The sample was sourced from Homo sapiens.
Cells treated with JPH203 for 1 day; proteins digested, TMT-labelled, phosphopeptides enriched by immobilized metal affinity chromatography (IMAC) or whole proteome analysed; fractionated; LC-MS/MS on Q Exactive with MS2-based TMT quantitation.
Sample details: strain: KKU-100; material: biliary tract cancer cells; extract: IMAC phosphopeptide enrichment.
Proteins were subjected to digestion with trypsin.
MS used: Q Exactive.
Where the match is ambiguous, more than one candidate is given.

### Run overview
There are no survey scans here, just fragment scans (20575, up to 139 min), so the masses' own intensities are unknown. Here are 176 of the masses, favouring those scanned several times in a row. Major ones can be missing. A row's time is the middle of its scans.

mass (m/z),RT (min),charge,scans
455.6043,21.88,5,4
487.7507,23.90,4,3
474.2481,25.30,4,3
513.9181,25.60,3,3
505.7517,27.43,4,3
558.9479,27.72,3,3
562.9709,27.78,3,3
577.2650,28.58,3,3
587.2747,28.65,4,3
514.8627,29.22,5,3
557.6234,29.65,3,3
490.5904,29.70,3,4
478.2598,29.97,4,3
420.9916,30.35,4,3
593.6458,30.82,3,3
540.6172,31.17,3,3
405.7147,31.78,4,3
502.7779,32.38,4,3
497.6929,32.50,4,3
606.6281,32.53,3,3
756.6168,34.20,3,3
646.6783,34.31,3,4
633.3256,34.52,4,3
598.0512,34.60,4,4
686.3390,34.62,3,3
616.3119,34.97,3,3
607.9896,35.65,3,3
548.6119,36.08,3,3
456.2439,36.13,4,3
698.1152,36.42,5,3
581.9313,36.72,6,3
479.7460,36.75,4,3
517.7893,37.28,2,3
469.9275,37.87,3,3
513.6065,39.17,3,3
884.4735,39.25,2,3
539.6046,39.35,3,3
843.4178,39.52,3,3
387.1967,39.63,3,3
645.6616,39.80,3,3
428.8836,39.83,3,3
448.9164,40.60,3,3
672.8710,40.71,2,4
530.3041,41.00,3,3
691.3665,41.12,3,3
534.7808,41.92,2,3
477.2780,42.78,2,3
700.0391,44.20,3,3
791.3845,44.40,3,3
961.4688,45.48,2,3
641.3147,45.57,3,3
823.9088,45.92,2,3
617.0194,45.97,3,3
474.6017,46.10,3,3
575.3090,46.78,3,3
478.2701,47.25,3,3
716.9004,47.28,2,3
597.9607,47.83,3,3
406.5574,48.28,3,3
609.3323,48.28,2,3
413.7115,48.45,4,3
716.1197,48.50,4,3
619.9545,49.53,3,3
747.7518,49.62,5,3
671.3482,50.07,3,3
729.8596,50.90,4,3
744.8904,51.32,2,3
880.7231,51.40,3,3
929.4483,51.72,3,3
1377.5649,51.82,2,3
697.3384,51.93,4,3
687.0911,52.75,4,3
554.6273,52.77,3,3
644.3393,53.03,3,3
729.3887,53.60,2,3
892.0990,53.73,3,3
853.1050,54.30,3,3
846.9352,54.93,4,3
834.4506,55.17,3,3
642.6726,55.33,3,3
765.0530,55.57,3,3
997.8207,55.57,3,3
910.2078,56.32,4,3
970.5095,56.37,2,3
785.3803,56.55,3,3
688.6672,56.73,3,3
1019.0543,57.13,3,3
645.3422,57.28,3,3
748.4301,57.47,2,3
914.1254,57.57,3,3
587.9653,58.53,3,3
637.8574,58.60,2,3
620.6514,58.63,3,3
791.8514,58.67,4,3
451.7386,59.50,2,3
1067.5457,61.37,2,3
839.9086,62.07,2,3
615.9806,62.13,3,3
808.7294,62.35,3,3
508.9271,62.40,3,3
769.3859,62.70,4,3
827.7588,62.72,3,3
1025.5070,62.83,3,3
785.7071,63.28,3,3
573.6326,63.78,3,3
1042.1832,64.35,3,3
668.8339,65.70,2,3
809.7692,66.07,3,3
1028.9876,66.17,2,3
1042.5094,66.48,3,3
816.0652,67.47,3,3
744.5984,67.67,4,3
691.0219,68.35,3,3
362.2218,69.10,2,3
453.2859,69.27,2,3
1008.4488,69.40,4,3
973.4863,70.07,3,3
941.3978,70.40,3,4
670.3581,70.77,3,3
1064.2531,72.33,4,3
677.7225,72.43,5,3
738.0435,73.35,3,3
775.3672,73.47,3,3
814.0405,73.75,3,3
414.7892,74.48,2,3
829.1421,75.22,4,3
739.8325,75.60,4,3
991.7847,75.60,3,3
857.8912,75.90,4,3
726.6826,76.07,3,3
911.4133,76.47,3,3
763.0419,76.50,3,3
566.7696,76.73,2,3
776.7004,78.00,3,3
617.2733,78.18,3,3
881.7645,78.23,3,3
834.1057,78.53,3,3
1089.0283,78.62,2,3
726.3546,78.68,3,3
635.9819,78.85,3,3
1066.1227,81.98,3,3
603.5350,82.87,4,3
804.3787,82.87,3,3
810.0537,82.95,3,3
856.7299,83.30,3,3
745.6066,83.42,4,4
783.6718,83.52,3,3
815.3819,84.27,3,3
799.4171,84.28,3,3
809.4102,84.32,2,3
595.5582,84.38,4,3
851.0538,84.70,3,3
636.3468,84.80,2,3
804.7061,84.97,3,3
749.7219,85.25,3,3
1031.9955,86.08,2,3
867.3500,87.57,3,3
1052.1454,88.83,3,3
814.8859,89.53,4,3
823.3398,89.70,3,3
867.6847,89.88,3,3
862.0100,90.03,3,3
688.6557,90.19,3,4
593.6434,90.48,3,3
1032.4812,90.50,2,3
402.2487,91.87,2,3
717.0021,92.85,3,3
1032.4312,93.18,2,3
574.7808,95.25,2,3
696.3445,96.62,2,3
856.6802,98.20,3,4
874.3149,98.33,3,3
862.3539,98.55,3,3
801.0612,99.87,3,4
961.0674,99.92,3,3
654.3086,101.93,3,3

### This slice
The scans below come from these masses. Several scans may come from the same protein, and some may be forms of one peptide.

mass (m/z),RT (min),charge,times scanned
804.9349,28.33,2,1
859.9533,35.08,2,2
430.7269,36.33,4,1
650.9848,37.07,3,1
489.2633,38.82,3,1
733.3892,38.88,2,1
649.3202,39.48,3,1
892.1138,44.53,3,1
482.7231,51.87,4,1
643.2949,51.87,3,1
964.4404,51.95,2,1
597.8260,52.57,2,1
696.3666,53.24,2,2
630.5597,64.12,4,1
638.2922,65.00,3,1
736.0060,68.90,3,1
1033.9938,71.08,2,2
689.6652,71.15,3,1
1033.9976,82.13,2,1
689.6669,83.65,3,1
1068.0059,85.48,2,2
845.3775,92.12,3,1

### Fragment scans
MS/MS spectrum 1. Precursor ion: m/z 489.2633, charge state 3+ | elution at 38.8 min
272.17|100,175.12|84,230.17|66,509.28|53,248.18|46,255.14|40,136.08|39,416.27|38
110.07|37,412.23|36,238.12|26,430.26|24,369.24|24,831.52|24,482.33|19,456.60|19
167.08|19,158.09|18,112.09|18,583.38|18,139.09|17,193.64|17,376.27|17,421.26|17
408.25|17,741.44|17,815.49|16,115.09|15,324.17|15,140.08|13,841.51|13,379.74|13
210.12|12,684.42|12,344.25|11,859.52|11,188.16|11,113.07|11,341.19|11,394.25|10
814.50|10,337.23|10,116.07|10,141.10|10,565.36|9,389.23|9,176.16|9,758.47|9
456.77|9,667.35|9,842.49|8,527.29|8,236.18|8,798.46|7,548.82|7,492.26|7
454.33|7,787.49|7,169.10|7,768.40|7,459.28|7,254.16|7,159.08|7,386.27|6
Interpretation: [TMT6plex]-RLTTGTPAS[Phospho]PR, probability 98%
Protein: GAS2-like protein 1 (GAS2L1, Q99501)
Ion assignments: [(112.09, "immonium R-NH3"), (141.10, "internal PA-CO"), (158.09, "y1-NH3"), (159.08, "internal TG"), (169.10, "internal PA"), (175.12, "y1"), (193.64, "b1++"), (230.17, "cleaved tag"), (254.16, "y2-H2O"), (255.14, "y2-NH3"), (272.17, "y2"), (341.19, "y3-H3PO4"), (379.74, "b5++"), (386.27, "b1"), (412.23, "y4-H3PO4"), (421.26, "b6-H2O++"), (430.26, "b6++"), (456.60, "precursor-H3PO4+++"), (482.33, "b2-NH3"), (509.28, "y5-H3PO4"), (548.82, "b9-H3PO4++"), (583.38, "b3-NH3"), (667.35, "y7-H3PO4"), (684.42, "b4-NH3"), (741.44, "b5-NH3"), (758.47, "b5"), (768.40, "y8-H3PO4"), (831.52, "a6"), (841.51, "b6-H2O"), (842.49, "b6-NH3"), (859.52, "b6")]

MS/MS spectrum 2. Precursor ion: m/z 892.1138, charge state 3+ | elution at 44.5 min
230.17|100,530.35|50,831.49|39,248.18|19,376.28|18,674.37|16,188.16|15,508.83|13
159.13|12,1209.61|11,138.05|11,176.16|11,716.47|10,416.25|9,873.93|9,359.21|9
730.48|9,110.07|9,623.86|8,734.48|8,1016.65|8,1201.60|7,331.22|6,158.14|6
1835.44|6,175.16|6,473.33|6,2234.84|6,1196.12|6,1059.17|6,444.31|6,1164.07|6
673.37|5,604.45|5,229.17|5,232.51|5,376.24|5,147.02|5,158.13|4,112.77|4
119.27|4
Interpretation: [TMT6plex]-EK[TMT6plex]N[Deamidated]GS[Phospho]EEDDDEK[TMT6plex]PGK[TMT6plex], probability 90%
Protein: Ubinuclein-2 (UBN2, Q6ZU65)
Ion assignments: [(230.17, "cleaved tag"), (331.22, "a1"), (359.21, "b1"), (376.28, "y1"), (416.25, "b3++"), (444.31, "y4++"), (508.83, "y5++"), (530.35, "y3"), (623.86, "y7++"), (716.47, "b2"), (831.49, "b3"), (1016.65, "y5")]

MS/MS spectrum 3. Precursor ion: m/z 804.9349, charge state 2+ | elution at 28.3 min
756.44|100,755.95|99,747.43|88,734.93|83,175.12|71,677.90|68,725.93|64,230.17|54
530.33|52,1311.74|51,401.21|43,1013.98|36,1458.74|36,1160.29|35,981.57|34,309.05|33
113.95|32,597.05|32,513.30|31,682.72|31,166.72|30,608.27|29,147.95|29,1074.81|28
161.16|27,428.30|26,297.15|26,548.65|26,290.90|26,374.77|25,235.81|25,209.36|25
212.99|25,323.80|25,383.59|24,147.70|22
Interpretation: unidentified

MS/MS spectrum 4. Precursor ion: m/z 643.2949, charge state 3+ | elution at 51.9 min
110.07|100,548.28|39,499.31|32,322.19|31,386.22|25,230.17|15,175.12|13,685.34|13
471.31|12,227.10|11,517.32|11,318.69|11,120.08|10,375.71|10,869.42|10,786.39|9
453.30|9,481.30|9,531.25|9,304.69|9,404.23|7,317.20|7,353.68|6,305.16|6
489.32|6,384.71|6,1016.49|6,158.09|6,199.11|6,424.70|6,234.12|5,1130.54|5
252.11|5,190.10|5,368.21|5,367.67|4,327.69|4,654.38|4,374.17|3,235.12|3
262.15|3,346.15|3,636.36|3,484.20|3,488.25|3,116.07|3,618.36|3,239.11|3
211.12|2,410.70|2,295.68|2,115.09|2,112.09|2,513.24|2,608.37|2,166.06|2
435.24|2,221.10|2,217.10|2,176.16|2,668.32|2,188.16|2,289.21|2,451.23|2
Interpretation: [TMT6plex]-SS[Phospho]IHNFM[Oxidation]THPEFR, probability 95%
Protein: Plasma membrane calcium-transporting ATPase 1 (ATP2B1, P20020)
Ion assignments: [(110.07, "immonium H"), (112.09, "immonium R-NH3"), (120.08, "immonium F"), (158.09, "y1-NH3"), (175.12, "y1"), (199.11, "internal PE-CO"), (211.12, "internal TH-CO"), (221.10, "internal TH-H2O"), (227.10, "internal PE"), (230.17, "cleaved tag"), (235.12, "internal HP"), (239.11, "internal TH"), (252.11, "internal HN"), (289.21, "a1"), (305.16, "y2-NH3"), (317.20, "b1"), (318.69, "b4-H3PO4++"), (322.19, "y2"), (367.67, "b4++"), (374.17, "internal PEF"), (375.71, "b5-H3PO4++"), (386.22, "b2-H3PO4"), (424.70, "b5++"), (451.23, "y3"), (484.20, "b2"), (499.31, "b3-H3PO4"), (531.25, "y4-NH3"), (548.28, "y4"), (636.36, "b4-H3PO4"), (668.32, "y5-NH3"), (685.34, "y5"), (786.39, "y6"), (869.42, "y7-CH4SO"), (1016.49, "y8-CH4SO"), (1130.54, "y9-CH4SO")]

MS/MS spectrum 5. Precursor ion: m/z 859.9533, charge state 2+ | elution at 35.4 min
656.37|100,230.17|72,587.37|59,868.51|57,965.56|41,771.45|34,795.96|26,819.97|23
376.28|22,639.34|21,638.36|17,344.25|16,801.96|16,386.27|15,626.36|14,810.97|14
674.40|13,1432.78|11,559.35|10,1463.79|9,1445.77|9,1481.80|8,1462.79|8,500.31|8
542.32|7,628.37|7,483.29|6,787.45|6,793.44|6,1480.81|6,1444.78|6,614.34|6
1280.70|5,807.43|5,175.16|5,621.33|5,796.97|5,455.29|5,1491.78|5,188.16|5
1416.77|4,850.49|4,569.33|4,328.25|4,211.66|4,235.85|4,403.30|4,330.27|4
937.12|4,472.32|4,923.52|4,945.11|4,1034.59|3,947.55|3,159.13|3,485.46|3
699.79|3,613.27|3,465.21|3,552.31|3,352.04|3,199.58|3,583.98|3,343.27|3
Interpretation: [TMT6plex]-RNSS[Phospho]PPPSPNK[TMT6plex], probability 95%
Protein: Plasma membrane calcium-transporting ATPase 1 (ATP2B1, P20020)
Ion assignments: [(230.17, "cleaved tag"), (376.28, "y1"), (386.27, "b1"), (472.32, "a2"), (483.29, "y7++"), (500.31, "b2"), (559.35, "a3"), (569.33, "b3-H2O"), (587.37, "y3"), (656.37, "b4-H3PO4"), (674.40, "y4"), (771.45, "y5"), (810.97, "precursor-H3PO4++"), (868.51, "y6"), (947.55, "y7-H2O"), (965.56, "y7"), (1034.59, "y8-H3PO4")]

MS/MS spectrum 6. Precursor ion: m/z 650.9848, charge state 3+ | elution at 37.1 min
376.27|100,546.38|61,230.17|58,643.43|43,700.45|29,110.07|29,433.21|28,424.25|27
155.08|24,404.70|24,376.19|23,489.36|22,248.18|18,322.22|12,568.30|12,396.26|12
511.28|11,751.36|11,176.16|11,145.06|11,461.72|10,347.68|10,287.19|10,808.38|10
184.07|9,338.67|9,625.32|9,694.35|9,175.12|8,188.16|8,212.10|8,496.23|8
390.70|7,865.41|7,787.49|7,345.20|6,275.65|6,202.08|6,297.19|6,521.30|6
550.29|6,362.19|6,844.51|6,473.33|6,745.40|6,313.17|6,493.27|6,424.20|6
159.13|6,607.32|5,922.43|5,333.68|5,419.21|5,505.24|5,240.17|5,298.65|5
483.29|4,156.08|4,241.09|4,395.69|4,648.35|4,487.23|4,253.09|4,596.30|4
Interpretation: [TMT6plex]-GHSGGS[Phospho]GGGGSGSGPGIK[TMT6plex], probability 99%
Protein: Fibronectin type III domain-containing protein 3B (FNDC3B, Q53EP0)
Ion assignments: [(110.07, "immonium H"), (145.06, "internal SG"), (155.08, "internal GP"), (184.07, "internal SGG-H2O"), (202.08, "internal SGG"), (212.10, "internal GPG"), (230.17, "cleaved tag"), (275.65, "b4-H2O++"), (287.19, "b1"), (313.17, "b5++"), (322.22, "y4++"), (347.68, "b6-H3PO4++"), (376.19, "b7-H3PO4++"), (376.27, "y1"), (396.26, "a2"), (404.70, "b8-H3PO4++"), (424.25, "b2"), (433.21, "b9-H3PO4++"), (461.72, "b10-H3PO4++"), (483.29, "a3"), (489.36, "y2"), (493.27, "b3-H2O"), (505.24, "b11-H3PO4++"), (511.28, "b3"), (546.38, "y3"), (550.29, "b4-H2O"), (568.30, "b4"), (607.32, "b5-H2O"), (625.32, "b5"), (643.43, "y4"), (694.35, "b6-H3PO4"), (700.45, "y5"), (751.36, "b7-H3PO4"), (787.49, "y6"), (808.38, "b8-H3PO4"), (844.51, "y7"), (865.41, "b9-H3PO4"), (922.43, "b10-H3PO4")]

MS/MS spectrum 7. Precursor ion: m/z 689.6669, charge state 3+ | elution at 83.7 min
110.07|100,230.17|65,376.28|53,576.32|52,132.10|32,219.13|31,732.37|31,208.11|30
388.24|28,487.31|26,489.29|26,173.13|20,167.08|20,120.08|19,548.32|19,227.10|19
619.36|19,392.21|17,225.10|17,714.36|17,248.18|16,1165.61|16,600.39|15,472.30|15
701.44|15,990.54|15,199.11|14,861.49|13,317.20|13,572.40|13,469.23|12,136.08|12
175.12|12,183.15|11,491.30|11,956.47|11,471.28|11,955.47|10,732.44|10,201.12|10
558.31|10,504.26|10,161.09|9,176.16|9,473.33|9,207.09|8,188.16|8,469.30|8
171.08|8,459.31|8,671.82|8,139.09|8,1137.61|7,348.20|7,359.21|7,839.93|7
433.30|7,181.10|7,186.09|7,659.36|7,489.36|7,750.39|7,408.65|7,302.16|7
Interpretation: [TMT6plex]-SATSSSPGS[Phospho]PLHSLETSL, probability 50%; or [TMT6plex]-SATSSSPGS[Phospho]PIHSLETSL, probability 20%; or [TMT6plex]-SATSSSPGSPLHS[Phospho]LETSL, probability 10%
Protein: Plasma membrane calcium-transporting ATPase 1 (ATP2B1, P20020) (or a close relative), if the peptide is right
Ion assignments (first sequence): [(110.07, "immonium H"), (132.10, "y1"), (201.12, "y2-H2O"), (219.13, "y2"), (230.17, "cleaved tag"), (317.20, "b1"), (348.20, "internal PLH"), (388.24, "b2"), (471.28, "b3-H2O"), (489.29, "b3"), (548.32, "a4"), (558.31, "b4-H2O"), (576.32, "b4"), (732.37, "b6-H2O"), (750.39, "b6")]

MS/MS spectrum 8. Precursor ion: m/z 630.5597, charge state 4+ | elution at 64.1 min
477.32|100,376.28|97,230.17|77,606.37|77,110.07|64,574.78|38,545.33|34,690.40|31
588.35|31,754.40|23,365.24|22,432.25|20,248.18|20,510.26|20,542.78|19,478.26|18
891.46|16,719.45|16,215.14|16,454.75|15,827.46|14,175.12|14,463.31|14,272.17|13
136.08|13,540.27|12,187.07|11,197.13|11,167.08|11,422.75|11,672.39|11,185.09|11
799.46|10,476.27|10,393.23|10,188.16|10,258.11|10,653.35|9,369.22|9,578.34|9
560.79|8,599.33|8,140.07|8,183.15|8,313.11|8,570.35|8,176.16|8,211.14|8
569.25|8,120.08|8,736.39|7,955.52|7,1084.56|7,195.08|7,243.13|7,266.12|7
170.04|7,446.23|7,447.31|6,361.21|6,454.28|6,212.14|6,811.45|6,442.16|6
Interpretation: [TMT6plex]-YM[Oxidation]LTHQELAS[Phospho]DGEIETK[TMT6plex], probability 99%
Protein: Kinesin-like protein KIF23 (KIF23, Q02241)
Ion assignments: [(110.07, "immonium H"), (136.08, "immonium Y"), (187.07, "internal GE"), (197.13, "internal LT-H2O"), (215.14, "internal LT"), (230.17, "cleaved tag"), (243.13, "internal EL"), (258.11, "internal QE"), (266.12, "internal HQ"), (365.24, "a1"), (376.28, "y1"), (393.23, "b1"), (446.23, "b5++"), (476.27, "b2-CH4SO"), (477.32, "y2"), (510.26, "b6++"), (540.27, "b2"), (574.78, "b7++"), (588.35, "y3-H2O"), (606.37, "y3"), (653.35, "b3"), (690.40, "b4-CH4SO"), (719.45, "y4"), (736.39, "b4-H2O"), (754.40, "b4"), (827.46, "b5-CH4SO"), (891.46, "b5"), (955.52, "b6-CH4SO"), (1084.56, "b7-CH4SO")]

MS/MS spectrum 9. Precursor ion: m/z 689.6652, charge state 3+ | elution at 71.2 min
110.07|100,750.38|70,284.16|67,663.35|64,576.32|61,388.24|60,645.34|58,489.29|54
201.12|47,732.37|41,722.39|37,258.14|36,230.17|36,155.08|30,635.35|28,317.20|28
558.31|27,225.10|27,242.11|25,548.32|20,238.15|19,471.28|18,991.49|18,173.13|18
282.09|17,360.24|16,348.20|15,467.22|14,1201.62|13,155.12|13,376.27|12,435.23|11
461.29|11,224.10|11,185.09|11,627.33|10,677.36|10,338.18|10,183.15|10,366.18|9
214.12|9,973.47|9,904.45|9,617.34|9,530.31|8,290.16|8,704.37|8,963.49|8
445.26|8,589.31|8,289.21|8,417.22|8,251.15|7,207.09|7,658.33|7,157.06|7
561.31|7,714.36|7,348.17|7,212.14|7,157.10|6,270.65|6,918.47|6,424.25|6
Interpretation: [TMT6plex]-SATSSSPGSPLHSLETS[Phospho]L, probability 70%; or [TMT6plex]-SATSSSPGSPLHS[Phospho]LETSL, probability 15%; or [TMT6plex]-SATSSSPGSPLHSLET[Phospho]SL, probability 10%; or [TMT6plex]-SATSSSPGSPIHS[Phospho]LETSL, probability 5%
Protein: Plasma membrane calcium-transporting ATPase 1 (ATP2B1, P20020) (or a close relative)
Ion assignments (first sequence): [(110.07, "immonium H"), (155.08, "internal PG"), (157.10, "internal SP-CO"), (185.09, "internal SP"), (201.12, "y2-H3PO4"), (207.09, "internal HS-H2O"), (224.10, "internal SPG-H2O"), (225.10, "internal HS"), (230.17, "cleaved tag"), (242.11, "internal SPG"), (251.15, "internal LH"), (289.21, "a1"), (317.20, "b1"), (338.18, "internal LHS"), (348.20, "internal PLH"), (360.24, "a2"), (388.24, "b2"), (435.23, "internal SPLH"), (461.29, "a3"), (467.22, "internal HSLE"), (471.28, "b3-H2O"), (489.29, "b3"), (548.32, "a4"), (558.31, "b4-H2O"), (576.32, "b4"), (589.31, "internal PGSPLH"), (635.35, "a5"), (645.34, "b5-H2O"), (663.35, "b5"), (677.36, "internal PLHSLE"), (722.39, "a6"), (732.37, "b6-H2O"), (750.38, "b6"), (904.45, "b8"), (963.49, "a9"), (973.47, "b9-H2O"), (991.49, "b9"), (1201.62, "b11")]

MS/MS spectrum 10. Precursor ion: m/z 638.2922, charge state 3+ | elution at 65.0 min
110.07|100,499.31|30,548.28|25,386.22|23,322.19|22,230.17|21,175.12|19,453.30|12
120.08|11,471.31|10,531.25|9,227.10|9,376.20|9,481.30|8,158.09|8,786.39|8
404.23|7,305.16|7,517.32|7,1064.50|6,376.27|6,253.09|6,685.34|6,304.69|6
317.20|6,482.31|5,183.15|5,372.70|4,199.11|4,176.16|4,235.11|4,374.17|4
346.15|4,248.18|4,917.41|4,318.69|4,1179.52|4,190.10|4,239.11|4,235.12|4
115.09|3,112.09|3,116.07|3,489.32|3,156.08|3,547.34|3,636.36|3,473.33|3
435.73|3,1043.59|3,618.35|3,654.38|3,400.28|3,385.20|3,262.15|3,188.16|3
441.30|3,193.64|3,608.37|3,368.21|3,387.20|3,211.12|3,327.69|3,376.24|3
Interpretation: [TMT6plex]-SS[Phospho]IHNFMTHPEFR with an M+1 precursor, probability 65%; or [TMT6plex]-SSIHN[Deamidated]FMT[Phospho]HPEFR, probability 15%
Protein: Plasma membrane calcium-transporting ATPase 1 (ATP2B1, P20020), if the peptide is right
Ion assignments (first sequence): [(110.07, "immonium H"), (112.09, "immonium R-NH3"), (120.08, "immonium F"), (158.09, "y1-NH3"), (175.12, "y1"), (199.11, "internal PE-CO"), (211.12, "internal TH-CO"), (227.10, "internal PE"), (230.17, "cleaved tag"), (235.12, "internal HP"), (239.11, "internal TH"), (305.16, "y2-NH3"), (317.20, "b1"), (318.69, "b4-H3PO4++"), (322.19, "y2"), (374.17, "internal PEF"), (386.22, "b2-H3PO4"), (499.31, "b3-H3PO4"), (531.25, "y4-NH3"), (548.28, "y4"), (636.36, "b4-H3PO4"), (685.34, "y5"), (786.39, "y6"), (1064.50, "y8")]

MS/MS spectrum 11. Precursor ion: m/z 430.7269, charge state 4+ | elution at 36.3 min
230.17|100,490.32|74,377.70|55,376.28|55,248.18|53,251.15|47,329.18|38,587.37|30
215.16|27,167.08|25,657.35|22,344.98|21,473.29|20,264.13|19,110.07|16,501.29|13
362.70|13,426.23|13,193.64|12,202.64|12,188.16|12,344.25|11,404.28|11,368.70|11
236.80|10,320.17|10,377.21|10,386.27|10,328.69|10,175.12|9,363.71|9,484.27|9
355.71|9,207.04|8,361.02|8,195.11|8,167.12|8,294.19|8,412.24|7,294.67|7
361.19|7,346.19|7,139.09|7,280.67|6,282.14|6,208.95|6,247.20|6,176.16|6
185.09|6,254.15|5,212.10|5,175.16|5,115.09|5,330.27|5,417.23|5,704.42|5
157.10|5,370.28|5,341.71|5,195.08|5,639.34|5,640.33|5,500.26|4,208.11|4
Compared with scan 5, this peptide measures about 0.99 Da heavier. The peaks in common include that scan's b1, y1 and y3. Moved by the same mass: that scan's b2 to 501.29.
Interpretation: [TMT6plex]-RN[Deamidated]S[Phospho]SPPPSPNK[TMT6plex], probability 55%
Protein: Plasma membrane calcium-transporting ATPase 1 (ATP2B1, P20020), if the peptide is right
Ion assignments: [(157.10, "internal SP-CO"), (167.08, "internal SP-H2O"), (167.12, "internal PP-CO"), (185.09, "internal SP"), (193.64, "b1++"), (195.11, "internal PP"), (212.10, "internal PN"), (230.17, "cleaved tag"), (251.15, "b2++"), (264.13, "internal SPP-H2O"), (282.14, "internal SPP"), (294.19, "y3++"), (329.18, "b4-H3PO4++"), (376.28, "y1"), (377.70, "b5-H3PO4++"), (386.27, "b1"), (473.29, "y2-NH3"), (484.27, "b2-NH3"), (490.32, "y2"), (501.29, "b2"), (587.37, "y3"), (657.35, "b4-H3PO4")]

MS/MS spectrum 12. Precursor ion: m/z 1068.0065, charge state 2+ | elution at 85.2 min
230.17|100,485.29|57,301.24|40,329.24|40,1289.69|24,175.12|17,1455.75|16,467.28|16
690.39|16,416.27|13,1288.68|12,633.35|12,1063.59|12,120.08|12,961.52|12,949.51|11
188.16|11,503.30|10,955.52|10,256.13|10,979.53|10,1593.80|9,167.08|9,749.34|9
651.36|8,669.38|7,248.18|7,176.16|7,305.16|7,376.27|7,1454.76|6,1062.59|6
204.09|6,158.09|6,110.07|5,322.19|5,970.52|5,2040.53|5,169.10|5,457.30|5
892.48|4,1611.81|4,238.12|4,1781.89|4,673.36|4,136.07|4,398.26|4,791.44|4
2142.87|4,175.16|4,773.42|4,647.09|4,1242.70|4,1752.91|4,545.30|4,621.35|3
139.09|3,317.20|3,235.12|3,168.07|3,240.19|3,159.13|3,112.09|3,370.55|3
Interpretation: [TMT6plex]-VSS[Phospho]PS[Phospho]PELGTTPASIFR, probability 99%
Protein: GAS2-like protein 1 (GAS2L1, Q99501)
Ion assignments: [(112.09, "immonium R-NH3"), (120.08, "immonium F"), (158.09, "y1-NH3"), (169.10, "internal PA"), (175.12, "y1"), (230.17, "cleaved tag"), (238.12, "internal PAS-H2O"), (256.13, "internal PAS"), (301.24, "a1"), (305.16, "y2-NH3"), (322.19, "y2"), (329.24, "b1"), (398.26, "b2-H2O"), (416.27, "b2"), (485.29, "b3-H3PO4"), (673.36, "y6-NH3"), (690.39, "y6"), (749.34, "b5-H3PO4"), (773.42, "y7-H2O"), (791.44, "y7"), (892.48, "y8"), (949.51, "y9"), (1062.59, "y10"), (1288.68, "y12"), (1454.76, "y14-H3PO4")]

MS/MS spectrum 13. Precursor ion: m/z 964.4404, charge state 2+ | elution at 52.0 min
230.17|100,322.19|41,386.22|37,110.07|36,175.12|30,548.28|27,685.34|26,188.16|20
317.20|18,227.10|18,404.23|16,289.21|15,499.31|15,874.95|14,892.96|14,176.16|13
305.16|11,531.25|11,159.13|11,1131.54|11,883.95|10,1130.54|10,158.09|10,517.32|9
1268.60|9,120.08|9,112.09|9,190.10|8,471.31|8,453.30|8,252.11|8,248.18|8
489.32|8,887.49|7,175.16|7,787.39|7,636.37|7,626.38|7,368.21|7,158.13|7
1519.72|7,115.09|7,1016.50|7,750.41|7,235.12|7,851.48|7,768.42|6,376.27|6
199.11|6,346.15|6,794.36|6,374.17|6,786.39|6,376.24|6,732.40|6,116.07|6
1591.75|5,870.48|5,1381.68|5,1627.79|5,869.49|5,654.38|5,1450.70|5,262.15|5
The same neutral mass as scan 4, at another charge and at about the same time. A modification may sit on another residue here, which would move the fragments between the two sites. Shared peaks include scan 4's b1, y1, y2, y4 and y5.
Interpretation: [TMT6plex]-SSIHNFM[Oxidation]T[Phospho]HPEFR, probability 95%
Protein: Plasma membrane calcium-transporting ATPase 1 (ATP2B1, P20020)
Ion assignments: [(110.07, "immonium H"), (112.09, "immonium R-NH3"), (120.08, "immonium F"), (158.09, "y1-NH3"), (175.12, "y1"), (199.11, "internal PE-CO"), (227.10, "internal PE"), (230.17, "cleaved tag"), (235.12, "internal HP"), (252.11, "internal HN"), (289.21, "a1"), (305.16, "y2-NH3"), (317.20, "b1"), (322.19, "y2"), (374.17, "internal PEF"), (376.24, "a2"), (386.22, "b2-H2O"), (404.23, "b2"), (489.32, "a3"), (499.31, "b3-H2O"), (517.32, "b3"), (531.25, "y4-NH3"), (548.28, "y4"), (626.38, "a4"), (636.37, "b4-H2O"), (654.38, "b4"), (685.34, "y5"), (750.41, "b5-H2O"), (768.42, "b5")]

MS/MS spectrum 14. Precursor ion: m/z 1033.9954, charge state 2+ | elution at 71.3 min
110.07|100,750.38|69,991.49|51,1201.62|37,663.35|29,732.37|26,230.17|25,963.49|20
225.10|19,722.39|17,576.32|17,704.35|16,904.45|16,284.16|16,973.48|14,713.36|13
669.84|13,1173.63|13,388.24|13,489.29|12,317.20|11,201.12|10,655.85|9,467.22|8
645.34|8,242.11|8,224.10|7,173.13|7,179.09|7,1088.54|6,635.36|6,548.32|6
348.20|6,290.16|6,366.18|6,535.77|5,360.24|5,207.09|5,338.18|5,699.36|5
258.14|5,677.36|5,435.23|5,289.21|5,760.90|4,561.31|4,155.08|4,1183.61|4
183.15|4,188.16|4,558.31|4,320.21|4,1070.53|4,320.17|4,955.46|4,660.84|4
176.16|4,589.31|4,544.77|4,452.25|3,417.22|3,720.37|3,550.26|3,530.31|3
Interpretation: [TMT6plex]-SATSSSPGSPLHS[Phospho]LETSL, probability 60%; or [TMT6plex]-SATSSSPGSPLHSLETS[Phospho]L, probability 20%; or [TMT6plex]-SATSSSPGSPLHSLET[Phospho]SL, probability 10%
Localization is not certain.
Protein: Plasma membrane calcium-transporting ATPase 1 (ATP2B1, P20020) (or a close relative)
Ion assignments (first sequence): [(110.07, "immonium H"), (155.08, "internal PG"), (201.12, "y2-H2O"), (224.10, "internal SPG-H2O"), (230.17, "cleaved tag"), (242.11, "internal SPG"), (289.21, "a1"), (317.20, "b1"), (348.20, "internal PLH"), (360.24, "a2"), (388.24, "b2"), (435.23, "internal SPLH"), (452.25, "internal PGSPL"), (489.29, "b3"), (548.32, "a4"), (558.31, "b4-H2O"), (576.32, "b4"), (589.31, "internal PGSPLH"), (635.36, "a5"), (645.34, "b5-H2O"), (660.84, "b12-H2O++"), (663.35, "b5"), (669.84, "b12++"), (704.35, "b13-H3PO4++"), (722.39, "a6"), (732.37, "b6-H2O"), (750.38, "b6"), (760.90, "b14-H3PO4++"), (904.45, "b8"), (963.49, "a9"), (973.48, "b9-H2O"), (991.49, "b9"), (1070.53, "b10-H2O"), (1088.54, "b10"), (1173.63, "a11"), (1183.61, "b11-H2O"), (1201.62, "b11")]

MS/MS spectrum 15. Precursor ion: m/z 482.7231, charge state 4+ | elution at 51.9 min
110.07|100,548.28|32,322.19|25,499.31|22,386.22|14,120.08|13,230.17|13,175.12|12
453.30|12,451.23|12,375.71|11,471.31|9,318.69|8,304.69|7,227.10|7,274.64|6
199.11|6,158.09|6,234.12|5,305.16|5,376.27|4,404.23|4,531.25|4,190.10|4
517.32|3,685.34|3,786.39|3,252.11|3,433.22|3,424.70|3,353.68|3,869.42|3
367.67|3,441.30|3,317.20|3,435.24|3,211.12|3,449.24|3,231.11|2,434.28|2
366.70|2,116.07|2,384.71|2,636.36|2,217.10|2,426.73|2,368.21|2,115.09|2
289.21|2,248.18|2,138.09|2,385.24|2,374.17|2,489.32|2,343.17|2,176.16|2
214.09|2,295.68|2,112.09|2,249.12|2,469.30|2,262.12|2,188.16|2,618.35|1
Same neutral mass as scan 4, in a different charge state and at about the same time. Shared peaks include that scan's b4++, b5++, y1, y2, y3, y4, y5 and y6.
Interpretation: [TMT6plex]-SS[Phospho]IHNFM[Oxidation]THPEFR, probability 90%; or [TMT6plex]-S[Phospho]SIHNFM[Oxidation]THPEFR, probability 10%
Localization is not certain.
Protein: Plasma membrane calcium-transporting ATPase 1 (ATP2B1, P20020)
Ion assignments (first sequence): [(110.07, "immonium H"), (112.09, "immonium R-NH3"), (120.08, "immonium F"), (158.09, "y1-NH3"), (175.12, "y1"), (199.11, "internal PE-CO"), (227.10, "internal PE"), (230.17, "cleaved tag"), (234.12, "internal NF-CO"), (252.11, "internal HN"), (262.12, "internal NF"), (274.64, "y4++"), (289.21, "a1"), (305.16, "y2-NH3"), (317.20, "b1"), (318.69, "b4-H3PO4++"), (322.19, "y2"), (343.17, "y5++"), (367.67, "b4++"), (374.17, "internal PEF"), (375.71, "b5-H3PO4++"), (386.22, "b2-H3PO4"), (424.70, "b5++"), (433.22, "y3-H2O"), (449.24, "b6-H3PO4++"), (451.23, "y3"), (499.31, "b3-H3PO4"), (531.25, "y4-NH3"), (548.28, "y4"), (636.36, "b4-H3PO4"), (685.34, "y5"), (786.39, "y6"), (869.42, "y7-CH4SO")]

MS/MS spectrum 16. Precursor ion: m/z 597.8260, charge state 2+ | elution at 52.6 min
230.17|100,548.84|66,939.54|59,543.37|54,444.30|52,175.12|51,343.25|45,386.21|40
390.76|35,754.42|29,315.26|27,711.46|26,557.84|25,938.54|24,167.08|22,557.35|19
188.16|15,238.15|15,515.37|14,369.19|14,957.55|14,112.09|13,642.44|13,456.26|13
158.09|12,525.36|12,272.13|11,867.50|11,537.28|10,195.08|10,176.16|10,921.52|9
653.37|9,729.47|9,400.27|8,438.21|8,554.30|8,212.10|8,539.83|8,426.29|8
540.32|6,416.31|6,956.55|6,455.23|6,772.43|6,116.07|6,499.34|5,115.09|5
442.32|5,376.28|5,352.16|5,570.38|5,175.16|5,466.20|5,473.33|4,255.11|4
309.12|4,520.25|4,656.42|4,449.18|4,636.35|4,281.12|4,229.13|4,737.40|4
Interpretation: [TMT6plex]-LTVVS[Phospho]PNR, probability 99%
Protein: HUWE1-associated protein modifying stress responses 1 (HAPSTR1, Q14CZ0)
Ion assignments: [(112.09, "immonium R-NH3"), (158.09, "y1-NH3"), (175.12, "y1"), (212.10, "internal PN"), (230.17, "cleaved tag"), (272.13, "y2-NH3"), (315.26, "a1"), (343.25, "b1"), (369.19, "y3-NH3"), (386.21, "y3"), (416.31, "a2"), (426.29, "b2-H2O"), (444.30, "b2"), (455.23, "y4-H3PO4"), (515.37, "a3"), (525.36, "b3-H2O"), (543.37, "b3"), (548.84, "precursor-H3PO4++"), (554.30, "y5-H3PO4"), (642.44, "b4"), (653.37, "y6-H3PO4"), (711.46, "b5-H3PO4"), (754.42, "y7-H3PO4")]

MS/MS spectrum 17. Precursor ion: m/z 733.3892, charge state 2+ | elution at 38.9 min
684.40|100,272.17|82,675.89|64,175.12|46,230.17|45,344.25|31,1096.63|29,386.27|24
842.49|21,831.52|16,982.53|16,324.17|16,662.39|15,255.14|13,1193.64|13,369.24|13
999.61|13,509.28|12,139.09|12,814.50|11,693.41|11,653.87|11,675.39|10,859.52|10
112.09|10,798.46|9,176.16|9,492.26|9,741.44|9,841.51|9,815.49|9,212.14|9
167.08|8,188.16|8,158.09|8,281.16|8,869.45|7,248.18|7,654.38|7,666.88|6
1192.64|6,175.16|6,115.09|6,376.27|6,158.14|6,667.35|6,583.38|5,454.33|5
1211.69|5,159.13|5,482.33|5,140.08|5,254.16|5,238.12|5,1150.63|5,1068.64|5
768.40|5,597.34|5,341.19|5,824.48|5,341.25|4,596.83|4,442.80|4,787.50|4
Same neutral mass as scan 1, at another charge and at about the same time. The peaks in common include that scan's b1, b6, y1 and y2.
Interpretation: [TMT6plex]-RLTTGTPAS[Phospho]PR, probability 99%
Protein: GAS2-like protein 1 (GAS2L1, Q99501)
Ion assignments: [(112.09, "immonium R-NH3"), (158.09, "y1-NH3"), (175.12, "y1"), (230.17, "cleaved tag"), (254.16, "y2-H2O"), (255.14, "y2-NH3"), (272.17, "y2"), (341.19, "y3-H3PO4"), (386.27, "b1"), (482.33, "b2-NH3"), (509.28, "y5-H3PO4"), (583.38, "b3-NH3"), (597.34, "b10-H3PO4++"), (667.35, "y7-H3PO4"), (684.40, "precursor-H3PO4++"), (741.44, "b5-NH3"), (768.40, "y8-H3PO4"), (831.52, "a6"), (841.51, "b6-H2O"), (842.49, "b6-NH3"), (859.52, "b6"), (869.45, "y9-H3PO4"), (982.53, "y10-H3PO4"), (1096.63, "b9-H3PO4")]

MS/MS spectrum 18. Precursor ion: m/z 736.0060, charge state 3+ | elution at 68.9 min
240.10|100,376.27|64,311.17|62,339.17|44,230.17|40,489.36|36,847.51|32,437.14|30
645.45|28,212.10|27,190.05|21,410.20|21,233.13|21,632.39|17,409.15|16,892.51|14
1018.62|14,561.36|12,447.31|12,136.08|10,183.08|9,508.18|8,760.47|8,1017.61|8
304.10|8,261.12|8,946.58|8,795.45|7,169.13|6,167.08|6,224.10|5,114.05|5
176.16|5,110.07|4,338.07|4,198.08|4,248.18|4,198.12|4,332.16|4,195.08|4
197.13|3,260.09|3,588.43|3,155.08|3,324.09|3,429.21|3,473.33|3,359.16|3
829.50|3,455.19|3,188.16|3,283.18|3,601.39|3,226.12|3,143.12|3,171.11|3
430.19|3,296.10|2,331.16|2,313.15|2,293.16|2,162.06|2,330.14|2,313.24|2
Interpretation: [Acetyl]-M[Oxidation]NPVYS[Phospho]PGSSGVPYANAK[TMT6plex], probability 70%; or [Acetyl]-M[Oxidation]NPVY[Phospho]SPGSSGVPYANAK[TMT6plex], probability 5%; or [Acetyl]-M[Oxidation]NPVYSPGS[Phospho]SGVPYANAK[TMT6plex], probability 5%; or [Acetyl]-M[Oxidation]NPVYSPGSS[Phospho]GVPYANAK[TMT6plex], probability 5%
Localization is not certain.
Protein: Myelin-associated neurite-outgrowth inhibitor (FAM168B, A1KXE4)
Ion assignments (first sequence): [(136.08, "immonium Y"), (162.06, "a1"), (190.05, "b1"), (230.17, "cleaved tag"), (240.10, "b2-CH4SO"), (304.10, "b2"), (311.17, "internal NPV"), (331.16, "internal SSGV"), (332.16, "internal PYA"), (376.27, "y1"), (447.31, "y2"), (561.36, "y3"), (632.39, "y4"), (795.45, "y5"), (892.51, "y6")]

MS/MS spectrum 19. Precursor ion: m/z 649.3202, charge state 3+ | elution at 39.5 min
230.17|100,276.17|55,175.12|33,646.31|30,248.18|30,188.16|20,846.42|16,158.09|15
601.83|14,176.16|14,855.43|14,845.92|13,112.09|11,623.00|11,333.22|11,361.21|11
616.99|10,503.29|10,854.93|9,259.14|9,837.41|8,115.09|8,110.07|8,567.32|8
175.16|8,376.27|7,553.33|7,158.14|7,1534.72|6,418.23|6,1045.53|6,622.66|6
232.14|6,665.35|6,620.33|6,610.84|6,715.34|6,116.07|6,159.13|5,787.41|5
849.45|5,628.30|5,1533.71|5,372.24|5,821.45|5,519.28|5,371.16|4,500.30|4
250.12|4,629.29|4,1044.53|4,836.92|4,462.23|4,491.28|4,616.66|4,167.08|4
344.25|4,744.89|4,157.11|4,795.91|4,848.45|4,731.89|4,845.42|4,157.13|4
Interpretation: [TMT6plex]-MGTEK[TMT6plex]QS[Phospho]PSGETR, probability 99%
Protein: Zinc finger protein 2 (ZNF2, Q9BSG1)
Ion assignments: [(112.09, "immonium R-NH3"), (157.11, "y1-H2O"), (158.09, "y1-NH3"), (175.12, "y1"), (230.17, "cleaved tag"), (259.14, "y2-NH3"), (276.17, "y2"), (333.22, "a1"), (361.21, "b1"), (371.16, "internal PSGE"), (418.23, "b2"), (462.23, "y4"), (491.28, "a3"), (503.29, "b5++"), (519.28, "b3"), (567.32, "b6++"), (601.83, "b7-H3PO4++"), (616.66, "precursor-H3PO4+++"), (628.30, "y6-H2O"), (629.29, "y6-NH3"), (646.31, "y6"), (665.35, "y10-H3PO4++"), (715.34, "y7-H3PO4")]

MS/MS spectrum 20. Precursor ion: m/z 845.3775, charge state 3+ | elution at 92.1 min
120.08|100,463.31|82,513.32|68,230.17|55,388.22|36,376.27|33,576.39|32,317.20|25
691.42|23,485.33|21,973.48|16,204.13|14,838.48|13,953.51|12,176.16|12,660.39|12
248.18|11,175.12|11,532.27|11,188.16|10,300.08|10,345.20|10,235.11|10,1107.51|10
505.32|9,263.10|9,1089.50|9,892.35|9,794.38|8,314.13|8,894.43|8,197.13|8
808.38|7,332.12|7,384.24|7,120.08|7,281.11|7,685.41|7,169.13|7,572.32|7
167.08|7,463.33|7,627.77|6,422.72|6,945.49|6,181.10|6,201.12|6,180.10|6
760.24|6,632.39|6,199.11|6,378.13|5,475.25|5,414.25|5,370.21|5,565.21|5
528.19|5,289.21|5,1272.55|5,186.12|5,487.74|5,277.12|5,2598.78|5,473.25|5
Interpretation: [TMT6plex]-SPVFS[Phospho]DEDS[Phospho]DLDFDISK[TMT6plex], probability 90%
Protein: U3 small nucleolar ribonucleoprotein protein MPP10 (MPHOSPH10, O00566)
Ion assignments: [(120.08, "immonium F"), (169.13, "internal PV-CO"), (197.13, "internal PV"), (201.12, "internal IS"), (230.17, "cleaved tag"), (235.11, "internal DF-CO"), (263.10, "internal DF"), (289.21, "a1"), (317.20, "b1"), (376.27, "y1"), (378.13, "internal DFD"), (414.25, "b2"), (463.31, "y2"), (485.33, "a3"), (513.32, "b3"), (576.39, "y3"), (632.39, "a4"), (660.39, "b4"), (691.42, "y4"), (838.48, "y5"), (953.51, "y6"), (973.48, "b7-H3PO4")]

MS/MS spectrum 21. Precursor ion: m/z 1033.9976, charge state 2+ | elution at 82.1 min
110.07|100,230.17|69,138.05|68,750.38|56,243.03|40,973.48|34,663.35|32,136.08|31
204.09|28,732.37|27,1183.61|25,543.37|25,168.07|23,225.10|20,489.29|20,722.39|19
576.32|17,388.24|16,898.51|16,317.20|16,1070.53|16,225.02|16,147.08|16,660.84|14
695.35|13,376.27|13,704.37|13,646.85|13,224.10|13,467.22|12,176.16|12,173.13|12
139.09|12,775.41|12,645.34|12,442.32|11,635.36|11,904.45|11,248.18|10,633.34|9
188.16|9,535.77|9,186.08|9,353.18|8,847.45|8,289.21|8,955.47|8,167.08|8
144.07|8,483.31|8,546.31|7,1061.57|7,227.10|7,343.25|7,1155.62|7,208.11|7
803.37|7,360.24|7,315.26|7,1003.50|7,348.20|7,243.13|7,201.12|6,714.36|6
Interpretation: [TMT6plex]-SATSSSPGS[Phospho]PLHSLETSL, probability 98%
Protein: Plasma membrane calcium-transporting ATPase 1 (ATP2B1, P20020) (or a close relative)
Ion assignments: [(110.07, "immonium H"), (201.12, "y2-H2O"), (230.17, "cleaved tag"), (289.21, "a1"), (317.20, "b1"), (348.20, "internal PLH"), (360.24, "a2"), (388.24, "b2"), (467.22, "internal HSLE"), (489.29, "b3"), (576.32, "b4"), (635.36, "a5"), (645.34, "b5-H2O"), (660.84, "b12-H3PO4++"), (663.35, "b5"), (722.39, "a6"), (732.37, "b6-H2O"), (750.38, "b6"), (904.45, "b8"), (973.48, "b9-H3PO4"), (1070.53, "b10-H3PO4"), (1183.61, "b11-H3PO4")]

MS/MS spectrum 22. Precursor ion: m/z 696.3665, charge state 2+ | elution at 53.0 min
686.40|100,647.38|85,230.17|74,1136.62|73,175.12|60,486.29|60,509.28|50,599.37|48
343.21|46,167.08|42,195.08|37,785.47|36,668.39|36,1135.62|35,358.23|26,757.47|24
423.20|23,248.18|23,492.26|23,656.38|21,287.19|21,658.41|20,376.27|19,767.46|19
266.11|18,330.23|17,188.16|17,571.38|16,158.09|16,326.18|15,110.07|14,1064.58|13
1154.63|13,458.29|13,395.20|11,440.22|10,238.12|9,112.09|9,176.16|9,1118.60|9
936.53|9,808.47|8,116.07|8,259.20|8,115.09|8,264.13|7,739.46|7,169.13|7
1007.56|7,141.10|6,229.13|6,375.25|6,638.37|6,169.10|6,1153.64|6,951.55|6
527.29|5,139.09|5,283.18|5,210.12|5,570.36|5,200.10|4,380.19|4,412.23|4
Interpretation: [TMT6plex]-GAQLSVPS[Phospho]PAR, probability 99%
Protein: GAS2-like protein 1 (GAS2L1, Q99501)
Ion assignments: [(112.09, "immonium R-NH3"), (141.10, "internal PA-CO"), (158.09, "y1-NH3"), (169.10, "internal PA"), (175.12, "y1"), (200.10, "internal AQ"), (229.13, "y2-NH3"), (230.17, "cleaved tag"), (259.20, "a1"), (287.19, "b1"), (326.18, "y3-NH3"), (330.23, "a2"), (343.21, "y3"), (358.23, "b2"), (412.23, "y4-H3PO4"), (458.29, "a3"), (486.29, "b3"), (509.28, "y5-H3PO4"), (571.38, "a4"), (599.37, "b4"), (647.38, "precursor-H3PO4++"), (658.41, "a5"), (668.39, "b5-H2O"), (686.40, "b5"), (757.47, "a6"), (767.46, "b6-H2O"), (785.47, "b6"), (808.47, "y8-H3PO4"), (936.53, "y9-H3PO4"), (951.55, "b8-H3PO4"), (1007.56, "y10-H3PO4")]

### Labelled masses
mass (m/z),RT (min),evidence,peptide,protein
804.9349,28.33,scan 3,no label,-
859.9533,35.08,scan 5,[TMT6plex]-RNSS[Phospho]PPPSPNK[TMT6plex],ATP2B1
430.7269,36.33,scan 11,[TMT6plex]-RN[Deamidated]S[Phospho]SPPPSPNK[TMT6plex] (uncertain),"ATP2B1, if the peptide is right"
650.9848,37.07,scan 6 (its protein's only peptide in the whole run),[TMT6plex]-GHSGGS[Phospho]GGGGSGSGPGIK[TMT6plex],FNDC3B (rests on one peptide)
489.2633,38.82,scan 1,[TMT6plex]-RLTTGTPAS[Phospho]PR,GAS2L1
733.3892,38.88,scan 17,[TMT6plex]-RLTTGTPAS[Phospho]PR,GAS2L1
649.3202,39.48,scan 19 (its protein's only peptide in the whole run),[TMT6plex]-MGTEK[TMT6plex]QS[Phospho]PSGETR,ZNF2 (rests on one peptide)
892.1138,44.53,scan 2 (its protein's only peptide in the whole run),[TMT6plex]-EK[TMT6plex]N[Deamidated]GS[Phospho]EEDDDEK[TMT6plex]PGK[TMT6plex],UBN2 (rests on one peptide)
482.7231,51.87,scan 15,[TMT6plex]-SS[Phospho]IHNFM[Oxidation]THPEFR (site uncertain),ATP2B1
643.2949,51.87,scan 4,[TMT6plex]-SS[Phospho]IHNFM[Oxidation]THPEFR,ATP2B1
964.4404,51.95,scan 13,[TMT6plex]-SSIHNFM[Oxidation]T[Phospho]HPEFR,ATP2B1
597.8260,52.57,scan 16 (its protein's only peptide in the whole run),[TMT6plex]-LTVVS[Phospho]PNR,HAPSTR1 (rests on one peptide)
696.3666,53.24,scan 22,[TMT6plex]-GAQLSVPS[Phospho]PAR,GAS2L1
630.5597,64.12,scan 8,[TMT6plex]-YM[Oxidation]LTHQELAS[Phospho]DGEIETK[TMT6plex],KIF23
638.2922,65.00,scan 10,[TMT6plex]-SS[Phospho]IHNFMTHPEFR with an M+1 precursor (uncertain),"ATP2B1, if the peptide is right"
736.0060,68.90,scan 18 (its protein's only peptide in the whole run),[Acetyl]-M[Oxidation]NPVYS[Phospho]PGSSGVPYANAK[TMT6plex] (site uncertain),FAM168B (rests on one peptide)
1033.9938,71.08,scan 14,[TMT6plex]-SATSSSPGSPLHS[Phospho]LETSL (site uncertain),ATP2B1 (or a close relative)
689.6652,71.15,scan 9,[TMT6plex]-SATSSSPGSPLHSLETS[Phospho]L (site uncertain),ATP2B1 (or a close relative)
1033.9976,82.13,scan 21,[TMT6plex]-SATSSSPGS[Phospho]PLHSLETSL,ATP2B1 (or a close relative)
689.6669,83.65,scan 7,[TMT6plex]-SATSSSPGS[Phospho]PLHSLETSL (uncertain),"ATP2B1 (or a close relative), if the peptide is right"
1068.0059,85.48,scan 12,[TMT6plex]-VSS[Phospho]PS[Phospho]PELGTTPASIFR,GAS2L1
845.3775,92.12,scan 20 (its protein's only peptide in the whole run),[TMT6plex]-SPVFS[Phospho]DEDS[Phospho]DLDFDISK[TMT6plex],MPHOSPH10 (rests on one peptide)

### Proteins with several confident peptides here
- Scans 1, 12, 17 and 22: 3 peptides of GAS2-like protein 1 (GAS2L1, Q99501). These scans cover residues 386-396, 422-432 and 488-504 of its 681 residues.
- Scans 4, 5, 9, 13, 14, 15 and 21: 3 peptides of Plasma membrane calcium-transporting ATPase 1 (ATP2B1, P20020). These scans cover residues 1139-1151, 1175-1185 and 1203-1220 of its 1220 residues. 1 of the peptides could also come from a close relative. Scans 7, 10 and 11 may belong here too.